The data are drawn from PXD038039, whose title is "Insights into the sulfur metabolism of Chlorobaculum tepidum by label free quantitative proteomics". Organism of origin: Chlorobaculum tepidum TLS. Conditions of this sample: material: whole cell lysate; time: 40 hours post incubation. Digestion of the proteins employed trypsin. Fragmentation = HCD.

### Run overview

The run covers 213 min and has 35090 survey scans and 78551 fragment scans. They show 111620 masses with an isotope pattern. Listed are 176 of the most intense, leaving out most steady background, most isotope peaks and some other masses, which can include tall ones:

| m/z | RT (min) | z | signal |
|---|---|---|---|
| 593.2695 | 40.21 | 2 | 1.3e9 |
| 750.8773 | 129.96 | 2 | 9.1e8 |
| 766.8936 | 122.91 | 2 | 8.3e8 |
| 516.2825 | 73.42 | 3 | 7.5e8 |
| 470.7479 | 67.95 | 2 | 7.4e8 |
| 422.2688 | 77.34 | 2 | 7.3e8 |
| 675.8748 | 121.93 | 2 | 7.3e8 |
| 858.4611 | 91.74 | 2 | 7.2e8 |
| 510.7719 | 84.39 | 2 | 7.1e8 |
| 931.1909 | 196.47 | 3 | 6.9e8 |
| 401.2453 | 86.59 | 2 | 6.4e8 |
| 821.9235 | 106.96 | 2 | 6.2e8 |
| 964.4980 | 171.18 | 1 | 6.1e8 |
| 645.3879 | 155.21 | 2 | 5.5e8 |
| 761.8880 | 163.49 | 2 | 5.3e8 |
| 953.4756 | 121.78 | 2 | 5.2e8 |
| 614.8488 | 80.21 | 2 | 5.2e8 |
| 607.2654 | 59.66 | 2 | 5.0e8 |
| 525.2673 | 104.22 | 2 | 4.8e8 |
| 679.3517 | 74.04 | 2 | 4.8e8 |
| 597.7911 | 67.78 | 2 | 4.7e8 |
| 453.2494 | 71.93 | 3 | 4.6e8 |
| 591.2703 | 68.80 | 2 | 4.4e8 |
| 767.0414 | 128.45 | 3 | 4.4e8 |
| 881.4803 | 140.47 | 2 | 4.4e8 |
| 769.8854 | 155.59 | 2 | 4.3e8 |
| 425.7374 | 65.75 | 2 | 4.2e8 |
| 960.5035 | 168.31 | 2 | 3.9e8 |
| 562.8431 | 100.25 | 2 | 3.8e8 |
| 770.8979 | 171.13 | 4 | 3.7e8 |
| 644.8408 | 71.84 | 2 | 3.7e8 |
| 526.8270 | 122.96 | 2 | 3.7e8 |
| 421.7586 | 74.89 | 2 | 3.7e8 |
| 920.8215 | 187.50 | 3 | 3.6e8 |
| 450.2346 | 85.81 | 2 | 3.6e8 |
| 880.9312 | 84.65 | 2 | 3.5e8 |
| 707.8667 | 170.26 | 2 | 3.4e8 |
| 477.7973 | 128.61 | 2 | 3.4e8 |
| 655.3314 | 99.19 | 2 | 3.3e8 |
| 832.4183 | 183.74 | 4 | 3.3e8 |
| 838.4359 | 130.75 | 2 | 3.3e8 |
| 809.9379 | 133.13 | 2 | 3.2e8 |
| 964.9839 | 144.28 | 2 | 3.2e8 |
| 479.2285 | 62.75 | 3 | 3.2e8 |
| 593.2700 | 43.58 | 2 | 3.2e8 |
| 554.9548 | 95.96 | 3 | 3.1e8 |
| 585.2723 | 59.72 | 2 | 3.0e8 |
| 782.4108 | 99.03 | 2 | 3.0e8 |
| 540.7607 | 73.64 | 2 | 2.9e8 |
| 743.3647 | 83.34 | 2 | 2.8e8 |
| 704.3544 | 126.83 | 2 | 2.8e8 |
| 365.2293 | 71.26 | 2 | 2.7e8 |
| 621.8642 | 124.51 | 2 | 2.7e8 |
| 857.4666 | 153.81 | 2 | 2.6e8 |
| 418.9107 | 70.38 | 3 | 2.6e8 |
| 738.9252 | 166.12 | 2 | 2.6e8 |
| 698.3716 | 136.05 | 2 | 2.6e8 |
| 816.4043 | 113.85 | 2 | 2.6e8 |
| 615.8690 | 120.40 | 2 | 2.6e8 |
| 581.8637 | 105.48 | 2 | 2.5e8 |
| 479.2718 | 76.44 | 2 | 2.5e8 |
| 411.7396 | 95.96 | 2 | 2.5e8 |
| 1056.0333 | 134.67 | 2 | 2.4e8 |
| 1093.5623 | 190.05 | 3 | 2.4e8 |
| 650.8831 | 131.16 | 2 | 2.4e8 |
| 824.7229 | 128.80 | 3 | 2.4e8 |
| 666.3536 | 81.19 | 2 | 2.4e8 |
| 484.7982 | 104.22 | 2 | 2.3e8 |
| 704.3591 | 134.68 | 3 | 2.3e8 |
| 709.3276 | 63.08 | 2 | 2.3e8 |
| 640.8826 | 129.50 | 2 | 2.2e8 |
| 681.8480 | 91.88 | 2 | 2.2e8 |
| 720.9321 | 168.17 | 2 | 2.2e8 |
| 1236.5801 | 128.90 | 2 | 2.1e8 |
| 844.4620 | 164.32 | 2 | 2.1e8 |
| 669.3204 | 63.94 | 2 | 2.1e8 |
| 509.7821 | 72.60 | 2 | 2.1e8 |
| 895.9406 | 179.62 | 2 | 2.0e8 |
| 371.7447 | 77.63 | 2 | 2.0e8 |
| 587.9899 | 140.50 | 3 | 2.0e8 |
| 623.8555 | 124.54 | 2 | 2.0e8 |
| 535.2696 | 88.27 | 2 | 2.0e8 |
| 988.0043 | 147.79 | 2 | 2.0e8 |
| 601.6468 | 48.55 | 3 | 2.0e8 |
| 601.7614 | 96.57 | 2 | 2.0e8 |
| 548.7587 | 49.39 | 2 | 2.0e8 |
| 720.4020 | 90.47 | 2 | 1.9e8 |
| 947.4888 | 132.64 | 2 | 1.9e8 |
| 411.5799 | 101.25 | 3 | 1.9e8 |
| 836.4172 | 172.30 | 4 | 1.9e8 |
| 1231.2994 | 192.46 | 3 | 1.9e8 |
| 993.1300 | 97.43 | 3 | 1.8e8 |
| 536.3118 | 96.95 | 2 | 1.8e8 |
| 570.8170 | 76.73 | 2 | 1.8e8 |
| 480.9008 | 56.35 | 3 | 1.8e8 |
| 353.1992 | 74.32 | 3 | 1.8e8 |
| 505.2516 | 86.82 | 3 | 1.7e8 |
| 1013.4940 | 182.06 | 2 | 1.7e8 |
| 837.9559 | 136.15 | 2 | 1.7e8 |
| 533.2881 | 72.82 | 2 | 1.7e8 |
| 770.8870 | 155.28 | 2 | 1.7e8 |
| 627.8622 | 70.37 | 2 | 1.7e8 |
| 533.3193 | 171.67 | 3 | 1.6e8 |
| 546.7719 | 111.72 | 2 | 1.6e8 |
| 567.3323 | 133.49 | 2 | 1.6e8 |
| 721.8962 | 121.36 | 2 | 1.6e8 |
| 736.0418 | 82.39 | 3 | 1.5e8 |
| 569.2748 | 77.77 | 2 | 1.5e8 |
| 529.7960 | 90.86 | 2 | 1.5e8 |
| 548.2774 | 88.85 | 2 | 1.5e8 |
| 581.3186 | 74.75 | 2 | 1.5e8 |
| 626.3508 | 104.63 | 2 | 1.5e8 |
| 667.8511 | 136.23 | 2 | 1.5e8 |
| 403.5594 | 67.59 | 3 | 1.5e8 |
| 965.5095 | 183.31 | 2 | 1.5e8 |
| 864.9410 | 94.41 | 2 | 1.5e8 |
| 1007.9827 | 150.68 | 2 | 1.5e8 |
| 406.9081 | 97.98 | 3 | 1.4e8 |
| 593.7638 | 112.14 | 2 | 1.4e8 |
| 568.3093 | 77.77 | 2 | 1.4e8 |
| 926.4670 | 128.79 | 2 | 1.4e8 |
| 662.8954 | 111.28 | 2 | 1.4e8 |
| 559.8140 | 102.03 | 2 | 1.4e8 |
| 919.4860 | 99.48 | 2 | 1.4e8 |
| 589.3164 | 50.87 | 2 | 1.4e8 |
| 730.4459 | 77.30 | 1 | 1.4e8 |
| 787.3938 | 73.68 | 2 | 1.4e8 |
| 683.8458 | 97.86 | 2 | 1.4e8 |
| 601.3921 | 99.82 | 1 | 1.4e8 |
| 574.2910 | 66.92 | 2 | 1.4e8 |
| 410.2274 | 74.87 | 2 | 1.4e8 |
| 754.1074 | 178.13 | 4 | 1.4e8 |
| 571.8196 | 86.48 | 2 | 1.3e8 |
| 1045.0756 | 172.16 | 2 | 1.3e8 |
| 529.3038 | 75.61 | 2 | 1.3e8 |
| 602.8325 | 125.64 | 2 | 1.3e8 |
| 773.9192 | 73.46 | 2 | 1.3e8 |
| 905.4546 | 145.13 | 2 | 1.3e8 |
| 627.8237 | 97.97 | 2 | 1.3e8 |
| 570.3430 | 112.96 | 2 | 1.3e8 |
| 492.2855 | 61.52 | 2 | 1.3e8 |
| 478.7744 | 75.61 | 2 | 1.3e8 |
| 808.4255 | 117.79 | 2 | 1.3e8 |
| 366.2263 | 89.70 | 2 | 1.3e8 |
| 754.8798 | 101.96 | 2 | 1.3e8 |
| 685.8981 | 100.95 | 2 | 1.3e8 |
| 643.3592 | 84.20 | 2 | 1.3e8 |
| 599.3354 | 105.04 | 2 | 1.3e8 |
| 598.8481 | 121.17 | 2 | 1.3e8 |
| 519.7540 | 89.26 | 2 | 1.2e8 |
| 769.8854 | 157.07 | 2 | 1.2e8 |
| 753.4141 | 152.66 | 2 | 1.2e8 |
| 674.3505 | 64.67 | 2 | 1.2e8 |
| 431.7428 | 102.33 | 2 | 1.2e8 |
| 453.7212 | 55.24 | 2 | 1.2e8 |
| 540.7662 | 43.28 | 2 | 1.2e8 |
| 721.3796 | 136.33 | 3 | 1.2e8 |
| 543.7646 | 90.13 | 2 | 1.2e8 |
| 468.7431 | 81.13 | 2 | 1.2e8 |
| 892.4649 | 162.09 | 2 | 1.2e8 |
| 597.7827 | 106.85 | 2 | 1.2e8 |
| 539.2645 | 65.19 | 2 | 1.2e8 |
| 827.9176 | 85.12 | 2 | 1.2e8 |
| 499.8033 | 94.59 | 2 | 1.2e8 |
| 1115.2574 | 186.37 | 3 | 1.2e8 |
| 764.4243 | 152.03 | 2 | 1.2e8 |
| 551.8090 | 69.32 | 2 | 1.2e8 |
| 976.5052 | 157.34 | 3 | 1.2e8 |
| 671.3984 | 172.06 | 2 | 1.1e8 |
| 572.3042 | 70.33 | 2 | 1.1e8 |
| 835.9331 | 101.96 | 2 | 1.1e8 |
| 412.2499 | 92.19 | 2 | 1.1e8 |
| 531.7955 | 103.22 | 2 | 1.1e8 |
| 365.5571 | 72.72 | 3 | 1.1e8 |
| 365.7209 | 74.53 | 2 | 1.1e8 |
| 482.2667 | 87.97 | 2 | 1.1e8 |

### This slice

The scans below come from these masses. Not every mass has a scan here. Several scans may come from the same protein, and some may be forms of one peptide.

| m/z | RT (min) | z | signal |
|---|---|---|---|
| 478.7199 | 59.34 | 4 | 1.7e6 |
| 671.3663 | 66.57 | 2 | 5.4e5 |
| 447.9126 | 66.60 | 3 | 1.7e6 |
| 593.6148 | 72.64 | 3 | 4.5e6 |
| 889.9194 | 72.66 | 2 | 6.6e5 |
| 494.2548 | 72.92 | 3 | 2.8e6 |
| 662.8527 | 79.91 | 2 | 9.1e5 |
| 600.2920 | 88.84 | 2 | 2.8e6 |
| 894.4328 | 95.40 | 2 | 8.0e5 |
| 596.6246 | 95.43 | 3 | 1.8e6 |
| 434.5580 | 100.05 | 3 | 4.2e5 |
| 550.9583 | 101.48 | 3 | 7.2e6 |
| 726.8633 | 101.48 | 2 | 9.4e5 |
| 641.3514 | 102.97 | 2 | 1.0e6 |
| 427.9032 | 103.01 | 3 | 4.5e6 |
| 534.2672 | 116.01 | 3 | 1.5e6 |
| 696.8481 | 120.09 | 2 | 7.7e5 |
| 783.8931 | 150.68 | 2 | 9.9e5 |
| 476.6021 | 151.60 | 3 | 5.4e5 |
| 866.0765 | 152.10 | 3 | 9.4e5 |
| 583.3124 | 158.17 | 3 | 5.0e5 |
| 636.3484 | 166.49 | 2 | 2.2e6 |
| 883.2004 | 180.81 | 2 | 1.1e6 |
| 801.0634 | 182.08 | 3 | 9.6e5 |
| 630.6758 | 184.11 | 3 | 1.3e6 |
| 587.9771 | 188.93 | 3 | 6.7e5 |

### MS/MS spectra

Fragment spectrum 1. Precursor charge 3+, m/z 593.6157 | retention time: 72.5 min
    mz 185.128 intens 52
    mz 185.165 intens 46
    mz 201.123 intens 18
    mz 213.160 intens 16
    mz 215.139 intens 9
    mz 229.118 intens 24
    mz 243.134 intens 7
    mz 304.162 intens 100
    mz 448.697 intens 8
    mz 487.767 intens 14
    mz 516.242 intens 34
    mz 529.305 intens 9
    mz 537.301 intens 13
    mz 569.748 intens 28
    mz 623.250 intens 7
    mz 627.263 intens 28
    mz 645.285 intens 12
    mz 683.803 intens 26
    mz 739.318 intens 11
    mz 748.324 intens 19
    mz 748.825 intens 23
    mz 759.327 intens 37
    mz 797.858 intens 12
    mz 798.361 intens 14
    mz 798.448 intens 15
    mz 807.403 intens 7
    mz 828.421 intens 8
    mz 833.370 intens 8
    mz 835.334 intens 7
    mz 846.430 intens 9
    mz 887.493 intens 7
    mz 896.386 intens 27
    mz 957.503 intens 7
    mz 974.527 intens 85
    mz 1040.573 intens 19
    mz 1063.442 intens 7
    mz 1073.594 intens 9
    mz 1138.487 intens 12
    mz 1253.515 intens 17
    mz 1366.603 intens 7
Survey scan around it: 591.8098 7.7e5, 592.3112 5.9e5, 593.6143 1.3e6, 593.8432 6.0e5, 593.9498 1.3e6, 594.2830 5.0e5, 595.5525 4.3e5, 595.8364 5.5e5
Proposed sequence: LAVELDGGQHNEPDER
Chance of being right: 99%
Close rivals: none in contention
Protein: site-specific DNA-methyltransferase (adenine-specific) (CT1729, Q8KBQ5)
Marked peaks: 185.128 b(2)+ | 201.123 int(VE-CO) | 215.139 int(EL-CO) | 229.118 int(VE) | 243.134 int(EL) | 304.162 y(2)+ | 448.697 y(7)++ | 516.242 y(4)+ | 569.748 y(10)++ | 627.263 y(11)++ | 645.285 y(5)+ | 683.803 y(12)++ | 739.318 y(13)-H2O++ | 748.324 y(13)++ | 748.825 y(13)++ M+1 | 759.327 y(6)+ | 797.858 y(14)++ | 798.361 y(14)++ M+1 | 833.370 y(15)++ | 896.386 y(7)+ | 1138.487 y(10)+ | 1253.515 y(11)+ | 1366.603 y(12)+

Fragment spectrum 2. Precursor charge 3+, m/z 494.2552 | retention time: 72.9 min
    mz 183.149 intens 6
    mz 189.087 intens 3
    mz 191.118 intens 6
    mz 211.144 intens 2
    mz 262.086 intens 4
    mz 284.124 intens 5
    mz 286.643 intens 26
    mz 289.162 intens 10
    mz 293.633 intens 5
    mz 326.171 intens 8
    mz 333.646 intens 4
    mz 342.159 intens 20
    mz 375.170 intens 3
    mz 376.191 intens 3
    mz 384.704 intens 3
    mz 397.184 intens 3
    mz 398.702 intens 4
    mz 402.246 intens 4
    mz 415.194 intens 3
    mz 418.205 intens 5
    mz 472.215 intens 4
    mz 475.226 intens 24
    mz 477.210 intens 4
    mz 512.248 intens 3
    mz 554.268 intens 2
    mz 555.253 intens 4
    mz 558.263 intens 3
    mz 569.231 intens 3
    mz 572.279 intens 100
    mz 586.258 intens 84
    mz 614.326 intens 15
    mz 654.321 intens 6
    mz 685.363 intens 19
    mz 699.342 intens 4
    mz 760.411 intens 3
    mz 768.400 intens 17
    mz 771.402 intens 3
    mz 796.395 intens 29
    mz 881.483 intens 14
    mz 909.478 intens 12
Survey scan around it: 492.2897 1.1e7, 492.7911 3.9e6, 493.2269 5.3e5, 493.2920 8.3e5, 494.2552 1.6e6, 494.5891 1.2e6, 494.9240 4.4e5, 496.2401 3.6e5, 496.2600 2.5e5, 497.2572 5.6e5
Proposed sequence: GREENPLLPGEGGR
Chance of being right: 99%
Close rivals: none in contention
Protein: site-specific DNA-methyltransferase (adenine-specific) (CT1729, Q8KBQ5)
Marked peaks: 183.149 int(PL-CO) | 211.144 int(PL) | 284.124 int(PGE) | 286.643 y(6)++ | 289.162 y(3)+ | 293.633 b(5)++ | 333.646 b(6)-NH3++ | 342.159 b(6)++ | 397.184 int(REE-H2O) | 398.702 b(7)++ | 415.194 int(REE) | 418.205 y(4)+ | 472.215 b(4)+ | 475.226 y(5)+ | 554.268 y(6)-H2O+ | 555.253 y(6)-NH3+ | 558.263 a(5)+ | 569.231 b(5)-NH3+ | 572.279 y(6)+ | 586.258 b(5)+ | 685.363 y(7)+ | 768.400 a(7)+ | 796.395 b(7)+ | 881.483 a(8)+ | 909.478 b(8)+

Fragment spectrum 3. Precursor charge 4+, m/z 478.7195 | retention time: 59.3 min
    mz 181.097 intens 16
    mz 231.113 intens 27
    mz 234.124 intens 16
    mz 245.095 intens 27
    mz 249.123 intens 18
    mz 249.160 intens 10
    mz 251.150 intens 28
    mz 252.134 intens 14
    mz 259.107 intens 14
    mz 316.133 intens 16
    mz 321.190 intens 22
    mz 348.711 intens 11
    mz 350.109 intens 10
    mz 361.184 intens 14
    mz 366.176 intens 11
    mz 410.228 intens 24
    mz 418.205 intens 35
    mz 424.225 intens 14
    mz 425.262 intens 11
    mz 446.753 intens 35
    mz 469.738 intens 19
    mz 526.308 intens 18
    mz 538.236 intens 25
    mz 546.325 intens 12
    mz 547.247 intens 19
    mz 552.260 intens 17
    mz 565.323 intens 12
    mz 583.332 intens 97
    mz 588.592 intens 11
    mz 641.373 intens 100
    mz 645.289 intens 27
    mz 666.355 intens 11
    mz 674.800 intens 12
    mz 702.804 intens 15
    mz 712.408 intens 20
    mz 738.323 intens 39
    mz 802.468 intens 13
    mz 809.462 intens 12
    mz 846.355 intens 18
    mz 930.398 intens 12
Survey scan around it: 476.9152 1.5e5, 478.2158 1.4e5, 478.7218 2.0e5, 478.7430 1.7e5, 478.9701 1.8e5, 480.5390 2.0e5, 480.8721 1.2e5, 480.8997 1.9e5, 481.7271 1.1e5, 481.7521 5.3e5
Proposed sequence: WLHADGETRPSDEGADR
Chance of being right: 99%
Close rivals: none in contention
Protein: site-specific DNA-methyltransferase (adenine-specific) (CT1729, Q8KBQ5)
Marked peaks: 181.097 y(3)++ | 361.184 y(3)+ | 418.205 y(4)+ | 538.236 y(15)+++ | 547.247 y(5)+ | 552.260 y(10)++ | 645.289 y(12)++ | 674.800 b(12)-NH3++ | 702.804 y(13)++ | 738.323 y(14)++ | 846.355 y(8)+

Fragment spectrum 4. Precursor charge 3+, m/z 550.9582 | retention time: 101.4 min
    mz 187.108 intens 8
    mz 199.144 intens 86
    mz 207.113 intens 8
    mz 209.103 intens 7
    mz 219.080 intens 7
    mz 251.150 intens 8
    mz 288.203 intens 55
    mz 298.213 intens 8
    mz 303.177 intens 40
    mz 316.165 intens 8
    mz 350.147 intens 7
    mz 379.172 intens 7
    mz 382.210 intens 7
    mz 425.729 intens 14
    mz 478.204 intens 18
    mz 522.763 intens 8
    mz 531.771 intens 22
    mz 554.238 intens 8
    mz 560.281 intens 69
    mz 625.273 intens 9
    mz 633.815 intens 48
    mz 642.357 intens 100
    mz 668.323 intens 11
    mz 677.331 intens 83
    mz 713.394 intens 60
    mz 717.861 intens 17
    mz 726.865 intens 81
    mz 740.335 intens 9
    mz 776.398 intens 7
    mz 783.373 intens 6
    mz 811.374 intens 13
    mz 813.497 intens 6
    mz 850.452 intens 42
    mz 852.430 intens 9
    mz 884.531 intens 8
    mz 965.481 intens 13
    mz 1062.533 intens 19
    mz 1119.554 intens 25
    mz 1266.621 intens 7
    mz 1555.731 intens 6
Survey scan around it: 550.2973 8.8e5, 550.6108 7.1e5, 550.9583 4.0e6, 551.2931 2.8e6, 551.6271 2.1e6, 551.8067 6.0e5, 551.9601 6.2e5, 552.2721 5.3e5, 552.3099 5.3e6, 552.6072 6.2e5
Proposed sequence: VVVSFGPDHAPLEQR
Chance of being right: 99%
Close rivals: none in contention
Protein: site-specific DNA-methyltransferase (adenine-specific) (CT1729, Q8KBQ5)
Marked peaks: 187.108 int(VS) | 199.144 b(2)+ | 209.103 int(HA) | 298.213 b(3)+ | 303.177 y(2)+ | 350.147 int(PDH) | 425.729 y(7)++ | 522.763 y(9)-H2O++ | 531.771 y(9)++ | 560.281 y(10)++ | 633.815 y(11)++ | 642.357 y(5)+ | 668.323 y(12)-H2O++ | 677.331 y(12)++ | 713.394 y(6)+ | 717.861 y(13)-H2O++ | 726.865 y(13)++ | 776.398 y(14)++ | 850.452 y(7)+ | 965.481 y(8)+ | 1062.533 y(9)+ | 1119.554 y(10)+ | 1266.621 y(11)+

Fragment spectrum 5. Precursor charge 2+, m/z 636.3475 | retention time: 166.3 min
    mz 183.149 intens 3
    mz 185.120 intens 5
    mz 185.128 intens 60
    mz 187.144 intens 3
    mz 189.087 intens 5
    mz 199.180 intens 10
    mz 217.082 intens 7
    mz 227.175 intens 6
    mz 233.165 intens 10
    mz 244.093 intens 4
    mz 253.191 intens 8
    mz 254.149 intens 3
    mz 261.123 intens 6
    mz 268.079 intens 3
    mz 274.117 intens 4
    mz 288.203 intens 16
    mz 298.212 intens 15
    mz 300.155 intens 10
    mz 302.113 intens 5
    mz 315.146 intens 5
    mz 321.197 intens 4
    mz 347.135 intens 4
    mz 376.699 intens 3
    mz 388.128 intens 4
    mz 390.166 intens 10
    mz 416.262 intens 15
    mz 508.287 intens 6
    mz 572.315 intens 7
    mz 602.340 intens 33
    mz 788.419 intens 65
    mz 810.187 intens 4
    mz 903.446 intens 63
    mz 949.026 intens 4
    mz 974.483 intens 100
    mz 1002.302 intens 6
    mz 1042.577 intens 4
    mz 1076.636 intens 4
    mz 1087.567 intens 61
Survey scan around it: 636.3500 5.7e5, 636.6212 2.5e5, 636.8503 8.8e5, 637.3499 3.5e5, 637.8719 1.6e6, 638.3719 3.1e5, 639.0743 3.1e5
Proposed sequence: ALLADWWQLR
Chance of being right: 99%
Close rivals: none in contention
Protein: site-specific DNA-methyltransferase (adenine-specific) (CT1729, Q8KBQ5)
Marked peaks: 185.128 b(2)+ | 199.180 int(LL-CO) | 227.175 int(LL) | 274.117 int(DW-CO) | 288.203 y(2)+ | 298.212 b(3)+ | 300.155 int(LAD) | 302.113 int(DW) | 315.146 int(WQ) | 416.262 y(3)+ | 602.340 y(4)+ | 788.419 y(5)+ | 903.446 y(6)+ | 974.483 y(7)+ | 1087.567 y(8)+

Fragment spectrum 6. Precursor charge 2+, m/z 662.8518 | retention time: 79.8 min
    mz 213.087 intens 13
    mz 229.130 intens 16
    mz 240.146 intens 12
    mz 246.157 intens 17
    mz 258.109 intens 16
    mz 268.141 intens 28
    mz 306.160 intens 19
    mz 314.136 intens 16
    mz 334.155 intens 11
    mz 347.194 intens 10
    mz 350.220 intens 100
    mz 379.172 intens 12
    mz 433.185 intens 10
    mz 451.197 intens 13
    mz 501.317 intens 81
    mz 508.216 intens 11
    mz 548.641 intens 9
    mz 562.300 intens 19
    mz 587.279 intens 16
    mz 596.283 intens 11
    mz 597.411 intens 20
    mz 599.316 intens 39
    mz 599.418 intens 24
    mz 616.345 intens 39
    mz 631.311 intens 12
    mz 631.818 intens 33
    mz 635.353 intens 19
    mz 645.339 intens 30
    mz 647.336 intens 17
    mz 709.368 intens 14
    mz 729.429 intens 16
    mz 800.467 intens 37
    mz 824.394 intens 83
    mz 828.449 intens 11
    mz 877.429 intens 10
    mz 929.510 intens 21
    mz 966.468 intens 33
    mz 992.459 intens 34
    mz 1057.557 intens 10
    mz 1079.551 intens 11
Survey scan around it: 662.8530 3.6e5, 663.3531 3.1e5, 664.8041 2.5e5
Proposed sequence: [Gln->pyro-Glu]-QRQEAIDAAIAR
Chance of being right: 99%
Close rivals: none in contention
Protein: site-specific DNA-methyltransferase (adenine-specific) (CT1729, Q8KBQ5)
Marked peaks: 229.130 y(2)-NH3+ | 240.146 a(2)+ | 246.157 y(2)+ | 258.109 int(QE) | 268.141 b(2)+ | 379.172 b(3)-NH3+ | 501.317 y(5)+ | 508.216 b(4)-NH3+ | 596.283 b(5)+ | 599.316 y(6)-NH3+ | 616.345 y(6)+ | 709.368 b(6)+ | 729.429 y(7)+ | 800.467 y(8)+ | 824.394 b(7)+ | 877.429 b(8)-H2O+ | 929.510 y(9)+ | 966.468 b(9)+ | 1079.551 b(10)+

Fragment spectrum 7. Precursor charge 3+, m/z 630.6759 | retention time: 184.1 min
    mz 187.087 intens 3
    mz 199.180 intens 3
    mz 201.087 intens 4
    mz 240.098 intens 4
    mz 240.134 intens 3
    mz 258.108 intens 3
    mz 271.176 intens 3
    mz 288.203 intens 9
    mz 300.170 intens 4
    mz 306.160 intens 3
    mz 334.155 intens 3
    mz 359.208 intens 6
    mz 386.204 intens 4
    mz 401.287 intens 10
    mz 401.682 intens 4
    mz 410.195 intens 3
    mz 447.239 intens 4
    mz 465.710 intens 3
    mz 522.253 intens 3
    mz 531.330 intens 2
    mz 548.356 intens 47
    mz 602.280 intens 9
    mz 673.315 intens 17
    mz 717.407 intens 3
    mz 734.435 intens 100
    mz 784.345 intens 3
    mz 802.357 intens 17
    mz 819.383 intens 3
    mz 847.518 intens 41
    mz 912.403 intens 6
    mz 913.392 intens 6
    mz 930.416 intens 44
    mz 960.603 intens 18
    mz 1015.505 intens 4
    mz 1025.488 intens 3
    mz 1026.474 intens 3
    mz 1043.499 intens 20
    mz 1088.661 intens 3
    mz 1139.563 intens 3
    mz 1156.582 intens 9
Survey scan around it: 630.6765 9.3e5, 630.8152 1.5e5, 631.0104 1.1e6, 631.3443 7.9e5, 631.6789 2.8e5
Proposed sequence: KEQTDAEQLLWFLLR
Chance of being right: 99%
Close rivals: none in contention
Protein: site-specific DNA-methyltransferase (adenine-specific) (CT1729, Q8KBQ5)
Marked peaks: 201.087 int(AE) | 240.098 int(EQ-H2O) | 240.134 b(2)-H2O+ | 258.108 int(EQ) | 271.176 y(2)-NH3+ | 288.203 y(2)+ | 300.170 int(LW) | 306.160 int(WF-CO) | 334.155 int(WF) | 359.208 y(5)-NH3++ | 386.204 b(3)+ | 401.287 y(3)+ | 401.682 b(7)++ | 447.239 int(LWF) | 465.710 b(8)++ | 522.253 b(9)++ | 531.330 y(4)-NH3+ | 548.356 y(4)+ | 602.280 b(5)+ | 673.315 b(6)+ | 717.407 y(5)-NH3+ | 734.435 y(5)+ | 784.345 b(7)-H2O+ | 802.357 b(7)+ | 847.518 y(6)+ | 912.403 b(8)-H2O+ | 913.392 b(8)-NH3+ | 930.416 b(8)+ | 960.603 y(7)+ | 1015.505 a(9)+ | 1025.488 b(9)-H2O+ | 1026.474 b(9)-NH3+ | 1043.499 b(9)+ | 1088.661 y(8)+ | 1139.563 b(10)-NH3+ | 1156.582 b(10)+

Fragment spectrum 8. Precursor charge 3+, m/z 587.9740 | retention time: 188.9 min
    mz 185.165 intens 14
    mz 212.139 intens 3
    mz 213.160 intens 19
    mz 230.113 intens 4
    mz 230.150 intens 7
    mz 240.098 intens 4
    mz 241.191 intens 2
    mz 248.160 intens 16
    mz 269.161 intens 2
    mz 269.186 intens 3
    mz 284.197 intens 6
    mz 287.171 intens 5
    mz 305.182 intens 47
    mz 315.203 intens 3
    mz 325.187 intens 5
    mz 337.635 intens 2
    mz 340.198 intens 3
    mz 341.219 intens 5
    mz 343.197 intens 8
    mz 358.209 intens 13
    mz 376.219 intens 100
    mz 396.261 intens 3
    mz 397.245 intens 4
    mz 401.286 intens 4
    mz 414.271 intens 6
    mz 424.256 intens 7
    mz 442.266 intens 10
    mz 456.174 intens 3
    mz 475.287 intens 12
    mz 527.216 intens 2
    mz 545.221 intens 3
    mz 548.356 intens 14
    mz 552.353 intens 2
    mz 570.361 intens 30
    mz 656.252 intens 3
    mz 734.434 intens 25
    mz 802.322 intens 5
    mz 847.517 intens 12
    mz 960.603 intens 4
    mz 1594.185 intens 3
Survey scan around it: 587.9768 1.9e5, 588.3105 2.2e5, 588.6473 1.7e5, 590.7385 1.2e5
Compared with scan 7, this peptide measures about 128.11 Da lighter. Shared peaks include scan 7's y(3)+, y(4)+, y(5)+, y(6)+ and y(7)+. Moved by the same mass: scan 7's b(6)+ to 545.221 (b(5)+ here), b(8)+ to 802.322 (b(7)+ here).
Proposed sequence: EQTDAEQLLWFLLR
Chance of being right: 90%
Close rivals: none in contention
Protein: site-specific DNA-methyltransferase (adenine-specific) (CT1729, Q8KBQ5)
Marked peaks: 230.113 a(2)+ | 240.098 b(2)-H2O+ | 401.286 y(3)+ | 456.174 b(4)-H2O+ | 545.221 b(5)+ | 548.356 y(4)+ | 656.252 b(6)-H2O+ | 734.434 y(5)+ | 802.322 b(7)+ | 847.517 y(6)+ | 960.603 y(7)+

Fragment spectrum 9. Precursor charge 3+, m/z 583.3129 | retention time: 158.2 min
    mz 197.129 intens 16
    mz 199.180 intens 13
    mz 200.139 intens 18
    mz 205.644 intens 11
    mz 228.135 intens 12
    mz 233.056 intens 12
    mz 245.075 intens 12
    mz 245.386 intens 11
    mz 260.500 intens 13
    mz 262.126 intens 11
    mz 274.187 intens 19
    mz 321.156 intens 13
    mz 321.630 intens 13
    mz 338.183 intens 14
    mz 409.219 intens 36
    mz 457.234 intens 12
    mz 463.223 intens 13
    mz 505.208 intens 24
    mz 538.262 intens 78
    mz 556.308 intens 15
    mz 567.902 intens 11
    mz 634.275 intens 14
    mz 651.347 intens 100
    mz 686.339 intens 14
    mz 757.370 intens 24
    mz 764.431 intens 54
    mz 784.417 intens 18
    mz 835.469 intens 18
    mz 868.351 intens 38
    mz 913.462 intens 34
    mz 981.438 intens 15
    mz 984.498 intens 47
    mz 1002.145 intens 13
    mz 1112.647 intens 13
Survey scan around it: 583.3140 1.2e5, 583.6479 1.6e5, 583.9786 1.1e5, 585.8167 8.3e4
Proposed sequence: NLKAEIDEALIEAYR
Chance of being right: 99%
Close rivals: none in contention
Protein: site-specific DNA-methyltransferase (adenine-specific) (CT1729, Q8KBQ5)
Marked peaks: 200.139 a(2)+ | 228.135 b(2)+ | 245.075 int(DE) | 321.156 y(2)-NH3+ | 338.183 y(2)+ | 409.219 y(3)+ | 457.234 b(8)++ | 538.262 y(4)+ | 556.308 b(5)+ | 651.347 y(5)+ | 764.431 y(6)+ | 784.417 b(7)+ | 835.469 y(7)+ | 913.462 b(8)+ | 984.498 b(9)+

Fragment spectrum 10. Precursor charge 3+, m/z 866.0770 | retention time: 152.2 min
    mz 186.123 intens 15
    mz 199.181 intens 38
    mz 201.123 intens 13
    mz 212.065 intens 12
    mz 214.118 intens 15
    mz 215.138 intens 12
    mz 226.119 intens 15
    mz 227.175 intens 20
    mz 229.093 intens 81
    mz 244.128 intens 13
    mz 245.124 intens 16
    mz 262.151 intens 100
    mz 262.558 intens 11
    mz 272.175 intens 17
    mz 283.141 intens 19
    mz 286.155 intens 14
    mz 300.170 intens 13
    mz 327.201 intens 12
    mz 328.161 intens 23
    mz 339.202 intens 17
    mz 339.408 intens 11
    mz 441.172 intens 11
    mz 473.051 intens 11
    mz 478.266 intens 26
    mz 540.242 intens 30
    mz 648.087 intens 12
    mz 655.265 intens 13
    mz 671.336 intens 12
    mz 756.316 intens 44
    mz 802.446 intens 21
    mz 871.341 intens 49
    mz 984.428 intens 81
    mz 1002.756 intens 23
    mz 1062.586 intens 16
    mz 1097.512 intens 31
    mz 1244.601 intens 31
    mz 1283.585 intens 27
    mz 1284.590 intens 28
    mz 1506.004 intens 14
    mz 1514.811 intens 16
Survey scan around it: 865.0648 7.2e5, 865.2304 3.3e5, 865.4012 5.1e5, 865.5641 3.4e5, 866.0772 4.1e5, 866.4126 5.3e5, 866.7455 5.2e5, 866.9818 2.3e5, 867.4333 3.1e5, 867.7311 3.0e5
Proposed sequence: NGGVESGGEDKIAVWLLDTDYDSR
Chance of being right: 90%
Close rivals: none in contention
Protein: site-specific DNA-methyltransferase (adenine-specific) (CT1729, Q8KBQ5)
Marked peaks: 199.181 int(LL-CO) | 212.065 b(3)-NH3+ | 214.118 int(GGV) | 227.175 int(LL) | 229.093 b(3)+ | 244.128 int(DK) | 245.124 y(2)-NH3+ | 262.151 y(2)+ | 272.175 int(WL-CO) | 286.155 int(VW) | 300.170 int(WL) | 328.161 b(4)+ | 540.242 y(4)+ | 655.265 y(5)+ | 756.316 y(6)+ | 871.341 y(7)+ | 984.428 y(8)+ | 1097.512 y(9)+ | 1283.585 y(10)+ | 1284.590 y(10)+ M+1

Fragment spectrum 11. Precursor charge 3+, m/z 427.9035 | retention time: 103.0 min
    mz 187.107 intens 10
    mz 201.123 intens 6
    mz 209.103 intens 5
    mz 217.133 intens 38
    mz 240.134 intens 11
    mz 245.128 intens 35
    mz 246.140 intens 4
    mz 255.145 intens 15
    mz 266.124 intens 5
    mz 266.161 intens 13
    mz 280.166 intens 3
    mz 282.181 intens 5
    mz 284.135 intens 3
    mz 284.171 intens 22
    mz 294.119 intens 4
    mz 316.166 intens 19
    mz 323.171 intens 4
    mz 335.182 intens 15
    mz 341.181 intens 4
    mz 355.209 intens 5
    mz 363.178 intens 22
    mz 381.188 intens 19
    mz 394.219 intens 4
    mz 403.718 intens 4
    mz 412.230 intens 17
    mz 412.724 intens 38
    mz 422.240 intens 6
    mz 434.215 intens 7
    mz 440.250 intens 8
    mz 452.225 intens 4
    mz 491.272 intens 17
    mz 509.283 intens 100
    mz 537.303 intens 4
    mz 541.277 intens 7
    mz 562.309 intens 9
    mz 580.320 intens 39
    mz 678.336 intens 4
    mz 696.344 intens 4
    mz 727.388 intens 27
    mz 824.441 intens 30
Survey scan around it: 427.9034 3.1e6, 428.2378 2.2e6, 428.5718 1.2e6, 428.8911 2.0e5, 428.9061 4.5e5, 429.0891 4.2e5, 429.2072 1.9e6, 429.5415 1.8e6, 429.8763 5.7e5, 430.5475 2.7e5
Proposed sequence: GTVSLPFAPGAHK
Chance of being right: 99%
Close rivals: none in contention
Protein: site-specific DNA-methyltransferase (adenine-specific) (CT1729, Q8KBQ5)
Marked peaks: 187.107 int(VS) | 201.123 int(TV) | 209.103 int(AH) | 217.133 int(PF-CO) | 240.134 b(3)-H2O+ | 245.128 int(PF) | 255.145 y(5)++ | 266.124 int(GAH) | 266.161 y(2)-H2O+ | 284.171 y(2)+ | 316.166 int(PFA) | 355.209 y(3)+ | 363.178 int(PGAH) | 394.219 y(4)-H2O+ | 412.230 y(4)+ | 412.724 y(8)++ | 440.250 b(5)-H2O+ | 509.283 y(5)+ | 537.303 b(6)-H2O+ | 541.277 int(PFAPGA) | 580.320 y(6)+ | 727.388 y(7)+ | 824.441 y(8)+

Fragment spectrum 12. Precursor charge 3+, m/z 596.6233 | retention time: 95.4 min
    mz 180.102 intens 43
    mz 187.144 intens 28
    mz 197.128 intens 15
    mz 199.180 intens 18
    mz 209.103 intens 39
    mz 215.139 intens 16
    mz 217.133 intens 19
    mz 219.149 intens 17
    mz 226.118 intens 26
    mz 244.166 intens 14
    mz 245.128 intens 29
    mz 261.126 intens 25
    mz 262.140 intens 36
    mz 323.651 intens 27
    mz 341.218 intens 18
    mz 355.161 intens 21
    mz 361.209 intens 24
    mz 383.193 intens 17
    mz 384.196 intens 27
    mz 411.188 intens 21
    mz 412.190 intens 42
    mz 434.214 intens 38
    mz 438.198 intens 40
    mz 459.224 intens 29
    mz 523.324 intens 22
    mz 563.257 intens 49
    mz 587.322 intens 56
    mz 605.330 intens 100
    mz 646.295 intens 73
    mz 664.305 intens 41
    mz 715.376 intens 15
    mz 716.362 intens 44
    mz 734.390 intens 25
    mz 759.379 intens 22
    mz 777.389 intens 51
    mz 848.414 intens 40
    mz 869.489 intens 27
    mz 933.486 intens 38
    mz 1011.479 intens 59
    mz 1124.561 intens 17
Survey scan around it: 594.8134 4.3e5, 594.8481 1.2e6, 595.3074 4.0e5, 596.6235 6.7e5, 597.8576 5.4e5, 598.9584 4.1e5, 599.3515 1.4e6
Proposed sequence: HAPQETLYDQPFVDK
Chance of being right: 99%
Close rivals: none in contention
Protein: site-specific DNA-methyltransferase (adenine-specific) (CT1729, Q8KBQ5)
Marked peaks: 187.144 int(TL-CO) | 197.128 int(TL-H2O) | 209.103 b(2)+ | 215.139 int(TL) | 217.133 int(PF-CO) | 226.118 int(PQ) | 245.128 int(PF) | 262.140 y(2)+ | 323.651 b(6)-H2O++ | 355.161 int(PQE) | 361.209 y(3)+ | 434.214 b(4)+ | 459.224 int(PFVD) | 563.257 b(5)+ | 587.322 y(5)-H2O+ | 605.330 y(5)+ | 646.295 b(6)-H2O+ | 664.305 b(6)+ | 715.376 y(6)-H2O+ | 716.362 y(6)-NH3+ | 759.379 b(7)-H2O+ | 777.389 b(7)+ | 848.414 y(7)+ | 1011.479 y(8)+ | 1124.561 y(9)+

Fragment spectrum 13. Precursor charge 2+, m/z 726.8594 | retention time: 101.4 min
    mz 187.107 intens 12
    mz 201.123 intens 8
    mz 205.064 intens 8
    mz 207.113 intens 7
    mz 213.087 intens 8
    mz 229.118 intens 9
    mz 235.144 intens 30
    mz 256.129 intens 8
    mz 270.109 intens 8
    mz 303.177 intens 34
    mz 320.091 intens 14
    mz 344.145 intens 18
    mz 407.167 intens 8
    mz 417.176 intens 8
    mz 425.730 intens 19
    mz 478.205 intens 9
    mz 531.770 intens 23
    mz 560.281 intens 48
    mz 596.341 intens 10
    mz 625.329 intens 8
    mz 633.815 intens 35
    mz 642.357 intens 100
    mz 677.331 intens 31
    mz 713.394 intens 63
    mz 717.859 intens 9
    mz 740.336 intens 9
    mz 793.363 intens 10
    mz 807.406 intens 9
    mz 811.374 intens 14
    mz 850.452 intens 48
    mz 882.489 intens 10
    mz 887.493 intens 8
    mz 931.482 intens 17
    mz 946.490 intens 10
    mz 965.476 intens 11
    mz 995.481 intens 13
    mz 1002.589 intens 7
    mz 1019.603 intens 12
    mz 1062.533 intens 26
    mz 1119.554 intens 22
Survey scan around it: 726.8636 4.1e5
Relative to scan 4, the neutral mass is about 198.15 Da lighter. The two peak together, so the shorter may have broken off the longer in the ion source. Shared peaks include scan 4's y(7)++, y(8)+, y(9)+, y(9)++, y(10)+, y(10)++, y(11)++ and y(12)++.
Proposed sequence: VSFGPDHAPLEQR
Chance of being right: 90%
Close rivals: none in contention
Protein: site-specific DNA-methyltransferase (adenine-specific) (CT1729, Q8KBQ5)
Marked peaks: 187.107 b(2)+ | 213.087 int(PD) | 270.109 int(GPD) | 303.177 y(2)+ | 407.167 int(GPDH) | 417.176 int(FGPD) | 425.730 y(7)++ | 531.770 y(9)++ | 560.281 y(10)++ | 625.329 y(5)-NH3+ | 633.815 y(11)++ | 642.357 y(5)+ | 677.331 y(12)++ | 713.394 y(6)+ | 717.859 precursor-H2O++ | 740.336 b(7)+ | 793.363 b(8)-H2O+ | 811.374 b(8)+ | 850.452 y(7)+ | 965.476 y(8)+ | 1062.533 y(9)+ | 1119.554 y(10)+

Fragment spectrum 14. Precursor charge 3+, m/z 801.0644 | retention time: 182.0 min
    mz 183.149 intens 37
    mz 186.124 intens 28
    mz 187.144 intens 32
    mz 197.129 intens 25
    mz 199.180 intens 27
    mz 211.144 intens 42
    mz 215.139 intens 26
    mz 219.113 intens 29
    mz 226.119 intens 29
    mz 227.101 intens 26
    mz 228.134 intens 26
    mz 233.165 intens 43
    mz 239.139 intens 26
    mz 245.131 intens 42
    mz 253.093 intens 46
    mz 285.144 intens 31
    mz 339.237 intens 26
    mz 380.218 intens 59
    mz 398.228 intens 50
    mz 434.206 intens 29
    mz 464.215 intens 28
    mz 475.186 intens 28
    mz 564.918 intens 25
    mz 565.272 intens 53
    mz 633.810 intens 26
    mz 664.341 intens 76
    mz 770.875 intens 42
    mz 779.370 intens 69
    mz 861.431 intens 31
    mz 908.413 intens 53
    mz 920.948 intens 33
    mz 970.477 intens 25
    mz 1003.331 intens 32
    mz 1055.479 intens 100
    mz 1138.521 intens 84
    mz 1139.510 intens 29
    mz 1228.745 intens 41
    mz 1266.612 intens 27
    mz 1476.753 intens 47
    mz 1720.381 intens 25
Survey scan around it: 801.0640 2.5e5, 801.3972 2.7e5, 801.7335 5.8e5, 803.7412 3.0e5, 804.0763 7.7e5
Proposed sequence: SLYPRQVFFPM[Oxidation]TGEKDGWAR
Chance of being right: 60%
Close rivals: none in contention
Protein: site-specific DNA-methyltransferase (adenine-specific) (CT1729, Q8KBQ5), if the peptide is right
Marked peaks: 245.131 y(4)++ | 770.875 b(13)++ | 779.370 y(13)++ | 861.431 y(7)+

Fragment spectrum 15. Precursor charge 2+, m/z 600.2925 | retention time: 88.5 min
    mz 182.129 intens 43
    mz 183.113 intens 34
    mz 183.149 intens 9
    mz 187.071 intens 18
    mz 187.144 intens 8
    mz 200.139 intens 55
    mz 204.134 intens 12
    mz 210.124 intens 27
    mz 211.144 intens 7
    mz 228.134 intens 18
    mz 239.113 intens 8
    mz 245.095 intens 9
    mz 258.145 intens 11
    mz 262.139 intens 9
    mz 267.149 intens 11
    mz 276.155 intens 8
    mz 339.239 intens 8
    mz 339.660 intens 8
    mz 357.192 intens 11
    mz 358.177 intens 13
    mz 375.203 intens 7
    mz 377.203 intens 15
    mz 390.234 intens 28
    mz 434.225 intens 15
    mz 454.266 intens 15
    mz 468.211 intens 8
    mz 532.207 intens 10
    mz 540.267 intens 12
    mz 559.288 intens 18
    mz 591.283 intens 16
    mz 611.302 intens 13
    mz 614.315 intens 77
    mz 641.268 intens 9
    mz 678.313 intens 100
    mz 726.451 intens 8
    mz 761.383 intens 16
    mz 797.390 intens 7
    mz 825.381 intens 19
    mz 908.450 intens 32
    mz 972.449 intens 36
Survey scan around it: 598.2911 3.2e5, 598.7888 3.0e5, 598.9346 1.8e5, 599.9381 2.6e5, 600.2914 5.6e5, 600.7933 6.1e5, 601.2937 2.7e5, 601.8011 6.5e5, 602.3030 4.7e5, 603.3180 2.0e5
Proposed sequence: QVFFPM[Oxidation]TGEK
Chance of being right: 99%
Close rivals: none in contention
Protein: site-specific DNA-methyltransferase (adenine-specific) (CT1729, Q8KBQ5)
Marked peaks: 187.071 int(GE) | 200.139 a(2)+ | 210.124 b(2)-H2O+ | 228.134 b(2)+ | 245.095 int(PM[Oxidation]) | 258.145 y(2)-H2O+ | 276.155 y(2)+ | 339.660 y(6)++ | 357.192 b(3)-H2O+ | 358.177 b(3)-NH3+ | 375.203 b(3)+ | 434.225 y(4)+ | 532.207 int(PM[Oxidation]TGE) | 591.283 precursor-H2O++ | 614.315 y(6)-CH4SO+ | 678.313 y(6)+ | 761.383 y(7)-CH4SO+ | 825.381 y(7)+ | 908.450 y(8)-CH4SO+ | 972.449 y(8)+

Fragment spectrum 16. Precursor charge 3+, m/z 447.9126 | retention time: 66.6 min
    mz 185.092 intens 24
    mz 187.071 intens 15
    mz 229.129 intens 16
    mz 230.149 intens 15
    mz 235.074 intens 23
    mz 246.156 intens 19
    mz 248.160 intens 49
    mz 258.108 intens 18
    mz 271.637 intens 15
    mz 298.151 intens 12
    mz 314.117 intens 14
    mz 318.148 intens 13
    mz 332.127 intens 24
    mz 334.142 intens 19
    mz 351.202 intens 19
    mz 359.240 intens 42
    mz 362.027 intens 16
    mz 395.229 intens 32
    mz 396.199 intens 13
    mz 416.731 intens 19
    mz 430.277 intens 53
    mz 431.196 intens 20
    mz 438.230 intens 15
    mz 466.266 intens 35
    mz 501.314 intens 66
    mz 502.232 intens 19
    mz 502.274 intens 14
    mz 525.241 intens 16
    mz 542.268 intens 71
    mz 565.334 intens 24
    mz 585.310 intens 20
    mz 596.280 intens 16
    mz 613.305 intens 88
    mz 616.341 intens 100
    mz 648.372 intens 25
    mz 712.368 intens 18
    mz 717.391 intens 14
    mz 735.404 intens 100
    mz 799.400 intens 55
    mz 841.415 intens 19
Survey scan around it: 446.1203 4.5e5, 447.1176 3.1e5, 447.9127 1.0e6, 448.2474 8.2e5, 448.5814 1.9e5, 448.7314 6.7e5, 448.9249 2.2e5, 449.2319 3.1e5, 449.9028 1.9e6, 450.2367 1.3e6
Compared with scan 6, the neutral mass is about 17.03 Da heavier. The peaks in common include scan 6's y(2)+, y(5)+ and y(6)+. Shifted by that mass: scan 6's b(5)+ to 613.305, b(7)+ to 841.415.
Proposed sequence: QRQEAIDAAIAR
Chance of being right: 99%
Close rivals: none in contention
Protein: site-specific DNA-methyltransferase (adenine-specific) (CT1729, Q8KBQ5)
Marked peaks: 187.071 int(DA) | 229.129 y(2)-NH3+ | 246.156 y(2)+ | 258.108 int(QE) | 271.637 b(4)++ | 298.151 b(5)-H2O++ | 359.240 y(3)+ | 396.199 b(3)-NH3+ | 430.277 y(4)+ | 501.314 y(5)+ | 525.241 b(4)-NH3+ | 542.268 b(4)+ | 585.310 a(5)+ | 596.280 b(5)-NH3+ | 613.305 b(5)+ | 616.341 y(6)+ | 841.415 b(7)+

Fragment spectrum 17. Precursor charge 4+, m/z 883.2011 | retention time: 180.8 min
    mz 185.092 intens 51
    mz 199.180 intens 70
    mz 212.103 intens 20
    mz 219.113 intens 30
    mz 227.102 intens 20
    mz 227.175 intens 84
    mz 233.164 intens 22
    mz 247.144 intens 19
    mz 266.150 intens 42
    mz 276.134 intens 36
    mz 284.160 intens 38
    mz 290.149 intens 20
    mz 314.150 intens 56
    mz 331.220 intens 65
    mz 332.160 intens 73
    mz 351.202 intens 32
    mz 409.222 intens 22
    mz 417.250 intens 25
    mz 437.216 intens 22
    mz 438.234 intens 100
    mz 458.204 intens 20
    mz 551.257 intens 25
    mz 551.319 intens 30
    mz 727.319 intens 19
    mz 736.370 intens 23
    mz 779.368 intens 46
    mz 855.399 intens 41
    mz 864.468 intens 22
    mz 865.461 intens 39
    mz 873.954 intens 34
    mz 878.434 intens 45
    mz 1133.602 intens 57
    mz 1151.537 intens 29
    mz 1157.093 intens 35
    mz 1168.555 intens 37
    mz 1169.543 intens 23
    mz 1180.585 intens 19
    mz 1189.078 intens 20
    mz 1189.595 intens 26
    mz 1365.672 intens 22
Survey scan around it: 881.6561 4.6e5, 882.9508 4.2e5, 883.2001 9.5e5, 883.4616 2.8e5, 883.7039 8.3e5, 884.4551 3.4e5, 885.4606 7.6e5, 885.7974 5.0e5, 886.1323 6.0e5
Proposed sequence: LLVFAAFQFDPEAAKDIDEM[Oxidation]KPELAGMQFLK selected as M+1
Chance of being right: 45%
Close rivals: none in contention
Protein: site-specific DNA-methyltransferase (adenine-specific) (CT1729, Q8KBQ5), if the peptide is right
Marked peaks: 199.180 a(2)+ | 227.175 b(2)+ | 290.149 int(FAA) | 437.216 int(FAAF) | 873.954 b(16)-NH3++ | 878.434 precursor-H2O++++ | 1133.602 y(10)+ | 1157.093 y(21)-CH4SO++ | 1180.585 y(21)-NH3++ | 1189.078 y(21)++ | 1189.595 b(21)-H2O++

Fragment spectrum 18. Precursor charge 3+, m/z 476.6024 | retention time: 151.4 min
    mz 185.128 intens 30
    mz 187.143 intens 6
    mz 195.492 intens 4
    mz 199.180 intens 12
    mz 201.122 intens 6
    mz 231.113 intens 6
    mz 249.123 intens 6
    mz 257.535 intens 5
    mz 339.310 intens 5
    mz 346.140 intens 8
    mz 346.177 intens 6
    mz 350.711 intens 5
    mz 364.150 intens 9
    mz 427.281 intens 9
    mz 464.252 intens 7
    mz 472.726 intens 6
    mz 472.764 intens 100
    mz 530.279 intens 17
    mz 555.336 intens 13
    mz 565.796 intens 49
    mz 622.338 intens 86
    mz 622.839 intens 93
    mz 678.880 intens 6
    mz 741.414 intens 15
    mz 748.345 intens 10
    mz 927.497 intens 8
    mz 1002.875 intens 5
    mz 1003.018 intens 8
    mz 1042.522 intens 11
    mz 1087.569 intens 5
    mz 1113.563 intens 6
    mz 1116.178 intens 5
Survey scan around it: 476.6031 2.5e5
Proposed sequence: ALLADWWQLRR
Chance of being right: 99%
Close rivals: none in contention
Protein: site-specific DNA-methyltransferase (adenine-specific) (CT1729, Q8KBQ5)
Marked peaks: 185.128 b(2)+ | 427.281 y(3)-NH3+ | 464.252 y(6)-NH3++ | 472.764 y(6)++ | 530.279 y(7)++ | 555.336 y(4)-NH3+ | 565.796 y(8)++ | 622.338 y(9)++ | 622.839 y(9)++ M+1 | 678.880 y(10)++ | 741.414 y(5)-NH3+ | 927.497 y(6)-NH3+ | 1042.522 y(7)-NH3+ | 1113.563 y(8)-NH3+

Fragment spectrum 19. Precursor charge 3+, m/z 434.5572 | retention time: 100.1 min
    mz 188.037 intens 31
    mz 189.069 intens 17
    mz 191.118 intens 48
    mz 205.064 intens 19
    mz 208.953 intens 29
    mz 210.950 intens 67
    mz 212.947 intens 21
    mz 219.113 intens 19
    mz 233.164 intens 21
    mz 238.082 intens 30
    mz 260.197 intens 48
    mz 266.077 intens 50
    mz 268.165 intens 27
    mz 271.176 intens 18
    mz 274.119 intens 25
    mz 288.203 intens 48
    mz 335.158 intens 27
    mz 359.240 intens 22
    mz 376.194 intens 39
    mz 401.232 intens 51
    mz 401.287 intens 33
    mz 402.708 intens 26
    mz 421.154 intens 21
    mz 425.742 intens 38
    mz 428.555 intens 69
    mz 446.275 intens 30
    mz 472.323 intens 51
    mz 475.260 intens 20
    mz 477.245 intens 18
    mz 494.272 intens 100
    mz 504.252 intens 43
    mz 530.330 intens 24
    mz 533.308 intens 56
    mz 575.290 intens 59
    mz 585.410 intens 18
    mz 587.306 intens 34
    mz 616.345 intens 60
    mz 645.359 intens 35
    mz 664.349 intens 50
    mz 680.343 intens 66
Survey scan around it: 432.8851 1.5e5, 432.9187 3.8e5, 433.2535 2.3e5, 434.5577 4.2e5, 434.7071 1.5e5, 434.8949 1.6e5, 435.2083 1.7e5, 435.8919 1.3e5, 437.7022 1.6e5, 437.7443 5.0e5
Proposed sequence: QGEWRDELLR
Chance of being right: 99%
Close rivals: none in contention
Protein: site-specific DNA-methyltransferase (adenine-specific) (CT1729, Q8KBQ5)
Marked peaks: 271.176 y(2)-NH3+ | 288.203 y(2)+ | 401.232 y(6)++ | 401.287 y(3)+ | 428.555 precursor-H2O+++ | 494.272 y(7)++ | 530.330 y(4)+ | 587.306 y(9)++ | 645.359 y(5)+

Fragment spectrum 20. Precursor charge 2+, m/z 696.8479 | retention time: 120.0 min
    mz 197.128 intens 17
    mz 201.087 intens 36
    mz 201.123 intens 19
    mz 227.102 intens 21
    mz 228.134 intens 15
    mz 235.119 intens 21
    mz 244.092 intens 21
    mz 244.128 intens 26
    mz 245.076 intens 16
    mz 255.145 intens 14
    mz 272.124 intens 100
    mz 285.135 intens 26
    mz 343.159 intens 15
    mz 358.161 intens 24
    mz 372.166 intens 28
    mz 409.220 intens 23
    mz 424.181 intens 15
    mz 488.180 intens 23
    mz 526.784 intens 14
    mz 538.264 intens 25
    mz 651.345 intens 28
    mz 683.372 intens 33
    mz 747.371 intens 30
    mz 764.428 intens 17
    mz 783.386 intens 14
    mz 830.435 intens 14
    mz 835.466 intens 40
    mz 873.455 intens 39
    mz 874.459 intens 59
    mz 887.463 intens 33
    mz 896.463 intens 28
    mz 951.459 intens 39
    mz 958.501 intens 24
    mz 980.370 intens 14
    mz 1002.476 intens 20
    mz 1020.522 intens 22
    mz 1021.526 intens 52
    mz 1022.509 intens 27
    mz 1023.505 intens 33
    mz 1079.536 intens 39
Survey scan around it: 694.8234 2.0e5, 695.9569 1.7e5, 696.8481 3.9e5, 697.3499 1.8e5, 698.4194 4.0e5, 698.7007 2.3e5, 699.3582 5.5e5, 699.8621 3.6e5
Relative to scan 9, the neutral mass is about 355.24 Da lighter. Recurring here: that scan's y(3)+, y(4)+, y(5)+, y(6)+ and y(7)+.
Proposed sequence: AEIDEALIEAYR
Chance of being right: 90%
Close rivals: none in contention
Protein: site-specific DNA-methyltransferase (adenine-specific) (CT1729, Q8KBQ5)
Marked peaks: 201.087 b(2)+ | 409.220 y(3)+ | 538.264 y(4)+ | 651.345 y(5)+ | 764.428 y(6)+ | 835.466 y(7)+ | 1079.536 y(9)+

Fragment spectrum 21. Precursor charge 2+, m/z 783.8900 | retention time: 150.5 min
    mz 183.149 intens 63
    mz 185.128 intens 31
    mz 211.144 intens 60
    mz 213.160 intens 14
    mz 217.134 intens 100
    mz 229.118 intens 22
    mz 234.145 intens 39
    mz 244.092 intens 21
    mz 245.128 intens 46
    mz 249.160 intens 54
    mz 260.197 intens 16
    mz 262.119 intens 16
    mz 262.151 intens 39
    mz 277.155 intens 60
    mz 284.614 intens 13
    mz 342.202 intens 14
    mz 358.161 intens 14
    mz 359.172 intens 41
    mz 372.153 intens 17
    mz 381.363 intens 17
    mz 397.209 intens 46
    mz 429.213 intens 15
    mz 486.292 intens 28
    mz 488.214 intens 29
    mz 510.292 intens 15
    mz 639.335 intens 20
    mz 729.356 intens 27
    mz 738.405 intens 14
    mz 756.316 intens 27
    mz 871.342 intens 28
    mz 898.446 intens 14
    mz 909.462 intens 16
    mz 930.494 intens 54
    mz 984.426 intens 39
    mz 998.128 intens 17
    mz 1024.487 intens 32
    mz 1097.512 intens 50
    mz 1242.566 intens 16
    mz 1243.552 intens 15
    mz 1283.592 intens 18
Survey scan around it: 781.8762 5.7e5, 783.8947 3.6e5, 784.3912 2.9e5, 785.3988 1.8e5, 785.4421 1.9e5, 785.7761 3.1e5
Compared with scan 10, the neutral mass is about 1029.44 Da lighter. Recurring here: scan 10's y(2)+, y(6)+, y(7)+, y(8)+, y(9)+ and y(10)+.
Proposed sequence: IAVWLLDTDYDSR
Chance of being right: 99%
Close rivals: none in contention
Protein: site-specific DNA-methyltransferase (adenine-specific) (CT1729, Q8KBQ5)
Marked peaks: 185.128 b(2)+ | 262.151 y(2)+ | 342.202 int(LLD) | 756.316 y(6)+ | 871.342 y(7)+ | 984.426 y(8)+ | 1097.512 y(9)+ | 1283.592 y(10)+

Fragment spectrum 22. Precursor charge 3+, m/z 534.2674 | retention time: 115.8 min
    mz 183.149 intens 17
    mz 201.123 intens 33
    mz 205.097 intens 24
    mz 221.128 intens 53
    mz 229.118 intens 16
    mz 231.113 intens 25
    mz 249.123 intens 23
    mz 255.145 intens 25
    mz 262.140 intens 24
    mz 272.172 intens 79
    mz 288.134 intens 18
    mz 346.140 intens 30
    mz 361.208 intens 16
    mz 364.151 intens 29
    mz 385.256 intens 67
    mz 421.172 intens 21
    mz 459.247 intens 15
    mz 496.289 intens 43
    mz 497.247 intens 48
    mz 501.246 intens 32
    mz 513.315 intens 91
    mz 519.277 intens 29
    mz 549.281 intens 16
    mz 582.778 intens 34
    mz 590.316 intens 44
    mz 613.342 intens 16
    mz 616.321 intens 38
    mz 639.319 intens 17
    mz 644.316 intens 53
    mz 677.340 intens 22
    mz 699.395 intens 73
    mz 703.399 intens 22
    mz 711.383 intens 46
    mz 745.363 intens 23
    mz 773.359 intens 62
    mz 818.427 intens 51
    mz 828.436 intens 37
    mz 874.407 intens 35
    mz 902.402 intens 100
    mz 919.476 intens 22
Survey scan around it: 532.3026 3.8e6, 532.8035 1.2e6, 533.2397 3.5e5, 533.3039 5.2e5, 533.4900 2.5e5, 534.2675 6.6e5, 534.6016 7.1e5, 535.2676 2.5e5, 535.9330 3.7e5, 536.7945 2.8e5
Proposed sequence: RPGEGFEEWQIPR
Chance of being right: 99%
Close rivals: none in contention
Protein: site-specific DNA-methyltransferase (adenine-specific) (CT1729, Q8KBQ5)
Marked peaks: 205.097 int(GF) | 255.145 y(2)-NH3+ | 272.172 y(2)+ | 385.256 y(3)+ | 496.289 y(4)-NH3+ | 497.247 b(5)+ | 513.315 y(4)+ | 616.321 a(6)+ | 644.316 b(6)+ | 699.395 y(5)+ | 745.363 a(7)+ | 773.359 b(7)+ | 828.436 y(6)+ | 874.407 a(8)+ | 902.402 b(8)+

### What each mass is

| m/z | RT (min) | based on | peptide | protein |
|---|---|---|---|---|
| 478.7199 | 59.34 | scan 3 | WLHADGETRPSDEGADR | site-specific DNA-methyltransferase (adenine-specific) (Q8KBQ5) |
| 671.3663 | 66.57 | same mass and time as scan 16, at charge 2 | QRQEAIDAAIAR | site-specific DNA-methyltransferase (adenine-specific) (Q8KBQ5) |
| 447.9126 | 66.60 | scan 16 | QRQEAIDAAIAR | site-specific DNA-methyltransferase (adenine-specific) (Q8KBQ5) |
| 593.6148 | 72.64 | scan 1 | LAVELDGGQHNEPDER | site-specific DNA-methyltransferase (adenine-specific) (Q8KBQ5) |
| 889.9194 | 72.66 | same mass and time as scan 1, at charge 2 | LAVELDGGQHNEPDER | site-specific DNA-methyltransferase (adenine-specific) (Q8KBQ5) |
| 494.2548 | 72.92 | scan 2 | GREENPLLPGEGGR | site-specific DNA-methyltransferase (adenine-specific) (Q8KBQ5) |
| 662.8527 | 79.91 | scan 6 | [Gln->pyro-Glu]-QRQEAIDAAIAR | site-specific DNA-methyltransferase (adenine-specific) (Q8KBQ5) |
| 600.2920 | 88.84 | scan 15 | QVFFPM[Oxidation]TGEK | site-specific DNA-methyltransferase (adenine-specific) (Q8KBQ5) |
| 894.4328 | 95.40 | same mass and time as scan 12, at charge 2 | HAPQETLYDQPFVDK | site-specific DNA-methyltransferase (adenine-specific) (Q8KBQ5) |
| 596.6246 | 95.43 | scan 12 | HAPQETLYDQPFVDK | site-specific DNA-methyltransferase (adenine-specific) (Q8KBQ5) |
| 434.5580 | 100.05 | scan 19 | QGEWRDELLR | site-specific DNA-methyltransferase (adenine-specific) (Q8KBQ5) |
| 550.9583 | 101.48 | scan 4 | VVVSFGPDHAPLEQR | site-specific DNA-methyltransferase (adenine-specific) (Q8KBQ5) |
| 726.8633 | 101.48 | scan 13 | VSFGPDHAPLEQR | site-specific DNA-methyltransferase (adenine-specific) (Q8KBQ5) |
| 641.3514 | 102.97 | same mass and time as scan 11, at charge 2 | GTVSLPFAPGAHK | site-specific DNA-methyltransferase (adenine-specific) (Q8KBQ5) |
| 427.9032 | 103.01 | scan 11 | GTVSLPFAPGAHK | site-specific DNA-methyltransferase (adenine-specific) (Q8KBQ5) |
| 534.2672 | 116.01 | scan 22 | RPGEGFEEWQIPR | site-specific DNA-methyltransferase (adenine-specific) (Q8KBQ5) |
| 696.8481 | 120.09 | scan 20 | AEIDEALIEAYR | site-specific DNA-methyltransferase (adenine-specific) (Q8KBQ5) |
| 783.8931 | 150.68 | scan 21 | IAVWLLDTDYDSR | site-specific DNA-methyltransferase (adenine-specific) (Q8KBQ5) |
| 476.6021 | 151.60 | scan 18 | ALLADWWQLRR | site-specific DNA-methyltransferase (adenine-specific) (Q8KBQ5) |
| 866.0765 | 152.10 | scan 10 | NGGVESGGEDKIAVWLLDTDYDSR | site-specific DNA-methyltransferase (adenine-specific) (Q8KBQ5) |
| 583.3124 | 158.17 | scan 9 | NLKAEIDEALIEAYR | site-specific DNA-methyltransferase (adenine-specific) (Q8KBQ5) |
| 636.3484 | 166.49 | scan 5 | ALLADWWQLR | site-specific DNA-methyltransferase (adenine-specific) (Q8KBQ5) |
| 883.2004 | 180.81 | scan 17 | LLVFAAFQFDPEAAKDIDEM[Oxidation]KPELAGMQFLK selected as M+1 (only a guess) | site-specific DNA-methyltransferase (adenine-specific) (Q8KBQ5), if the peptide is right |
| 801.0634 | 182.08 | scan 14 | SLYPRQVFFPM[Oxidation]TGEKDGWAR (uncertain) | site-specific DNA-methyltransferase (adenine-specific) (Q8KBQ5), if the peptide is right |
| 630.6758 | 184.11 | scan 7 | KEQTDAEQLLWFLLR | site-specific DNA-methyltransferase (adenine-specific) (Q8KBQ5) |
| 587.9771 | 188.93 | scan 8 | EQTDAEQLLWFLLR | site-specific DNA-methyltransferase (adenine-specific) (Q8KBQ5) |

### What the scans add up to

- Scans 1, 2, 3, 4, 5, 6, 7, 8, 9, 10, 11, 12, 13, 15, 16, 18, 19, 20, 21 and 22: 19 peptides of site-specific DNA-methyltransferase (adenine-specific) (CT1729, Q8KBQ5). These scans cover residues 575-601, 613-650, 722-736, 765-780, 849-858, 882-898, 911-925, 1027-1050, 1056-1065 and 1074-1101 of its 1122 residues. Scans 14 and 17 may belong here too.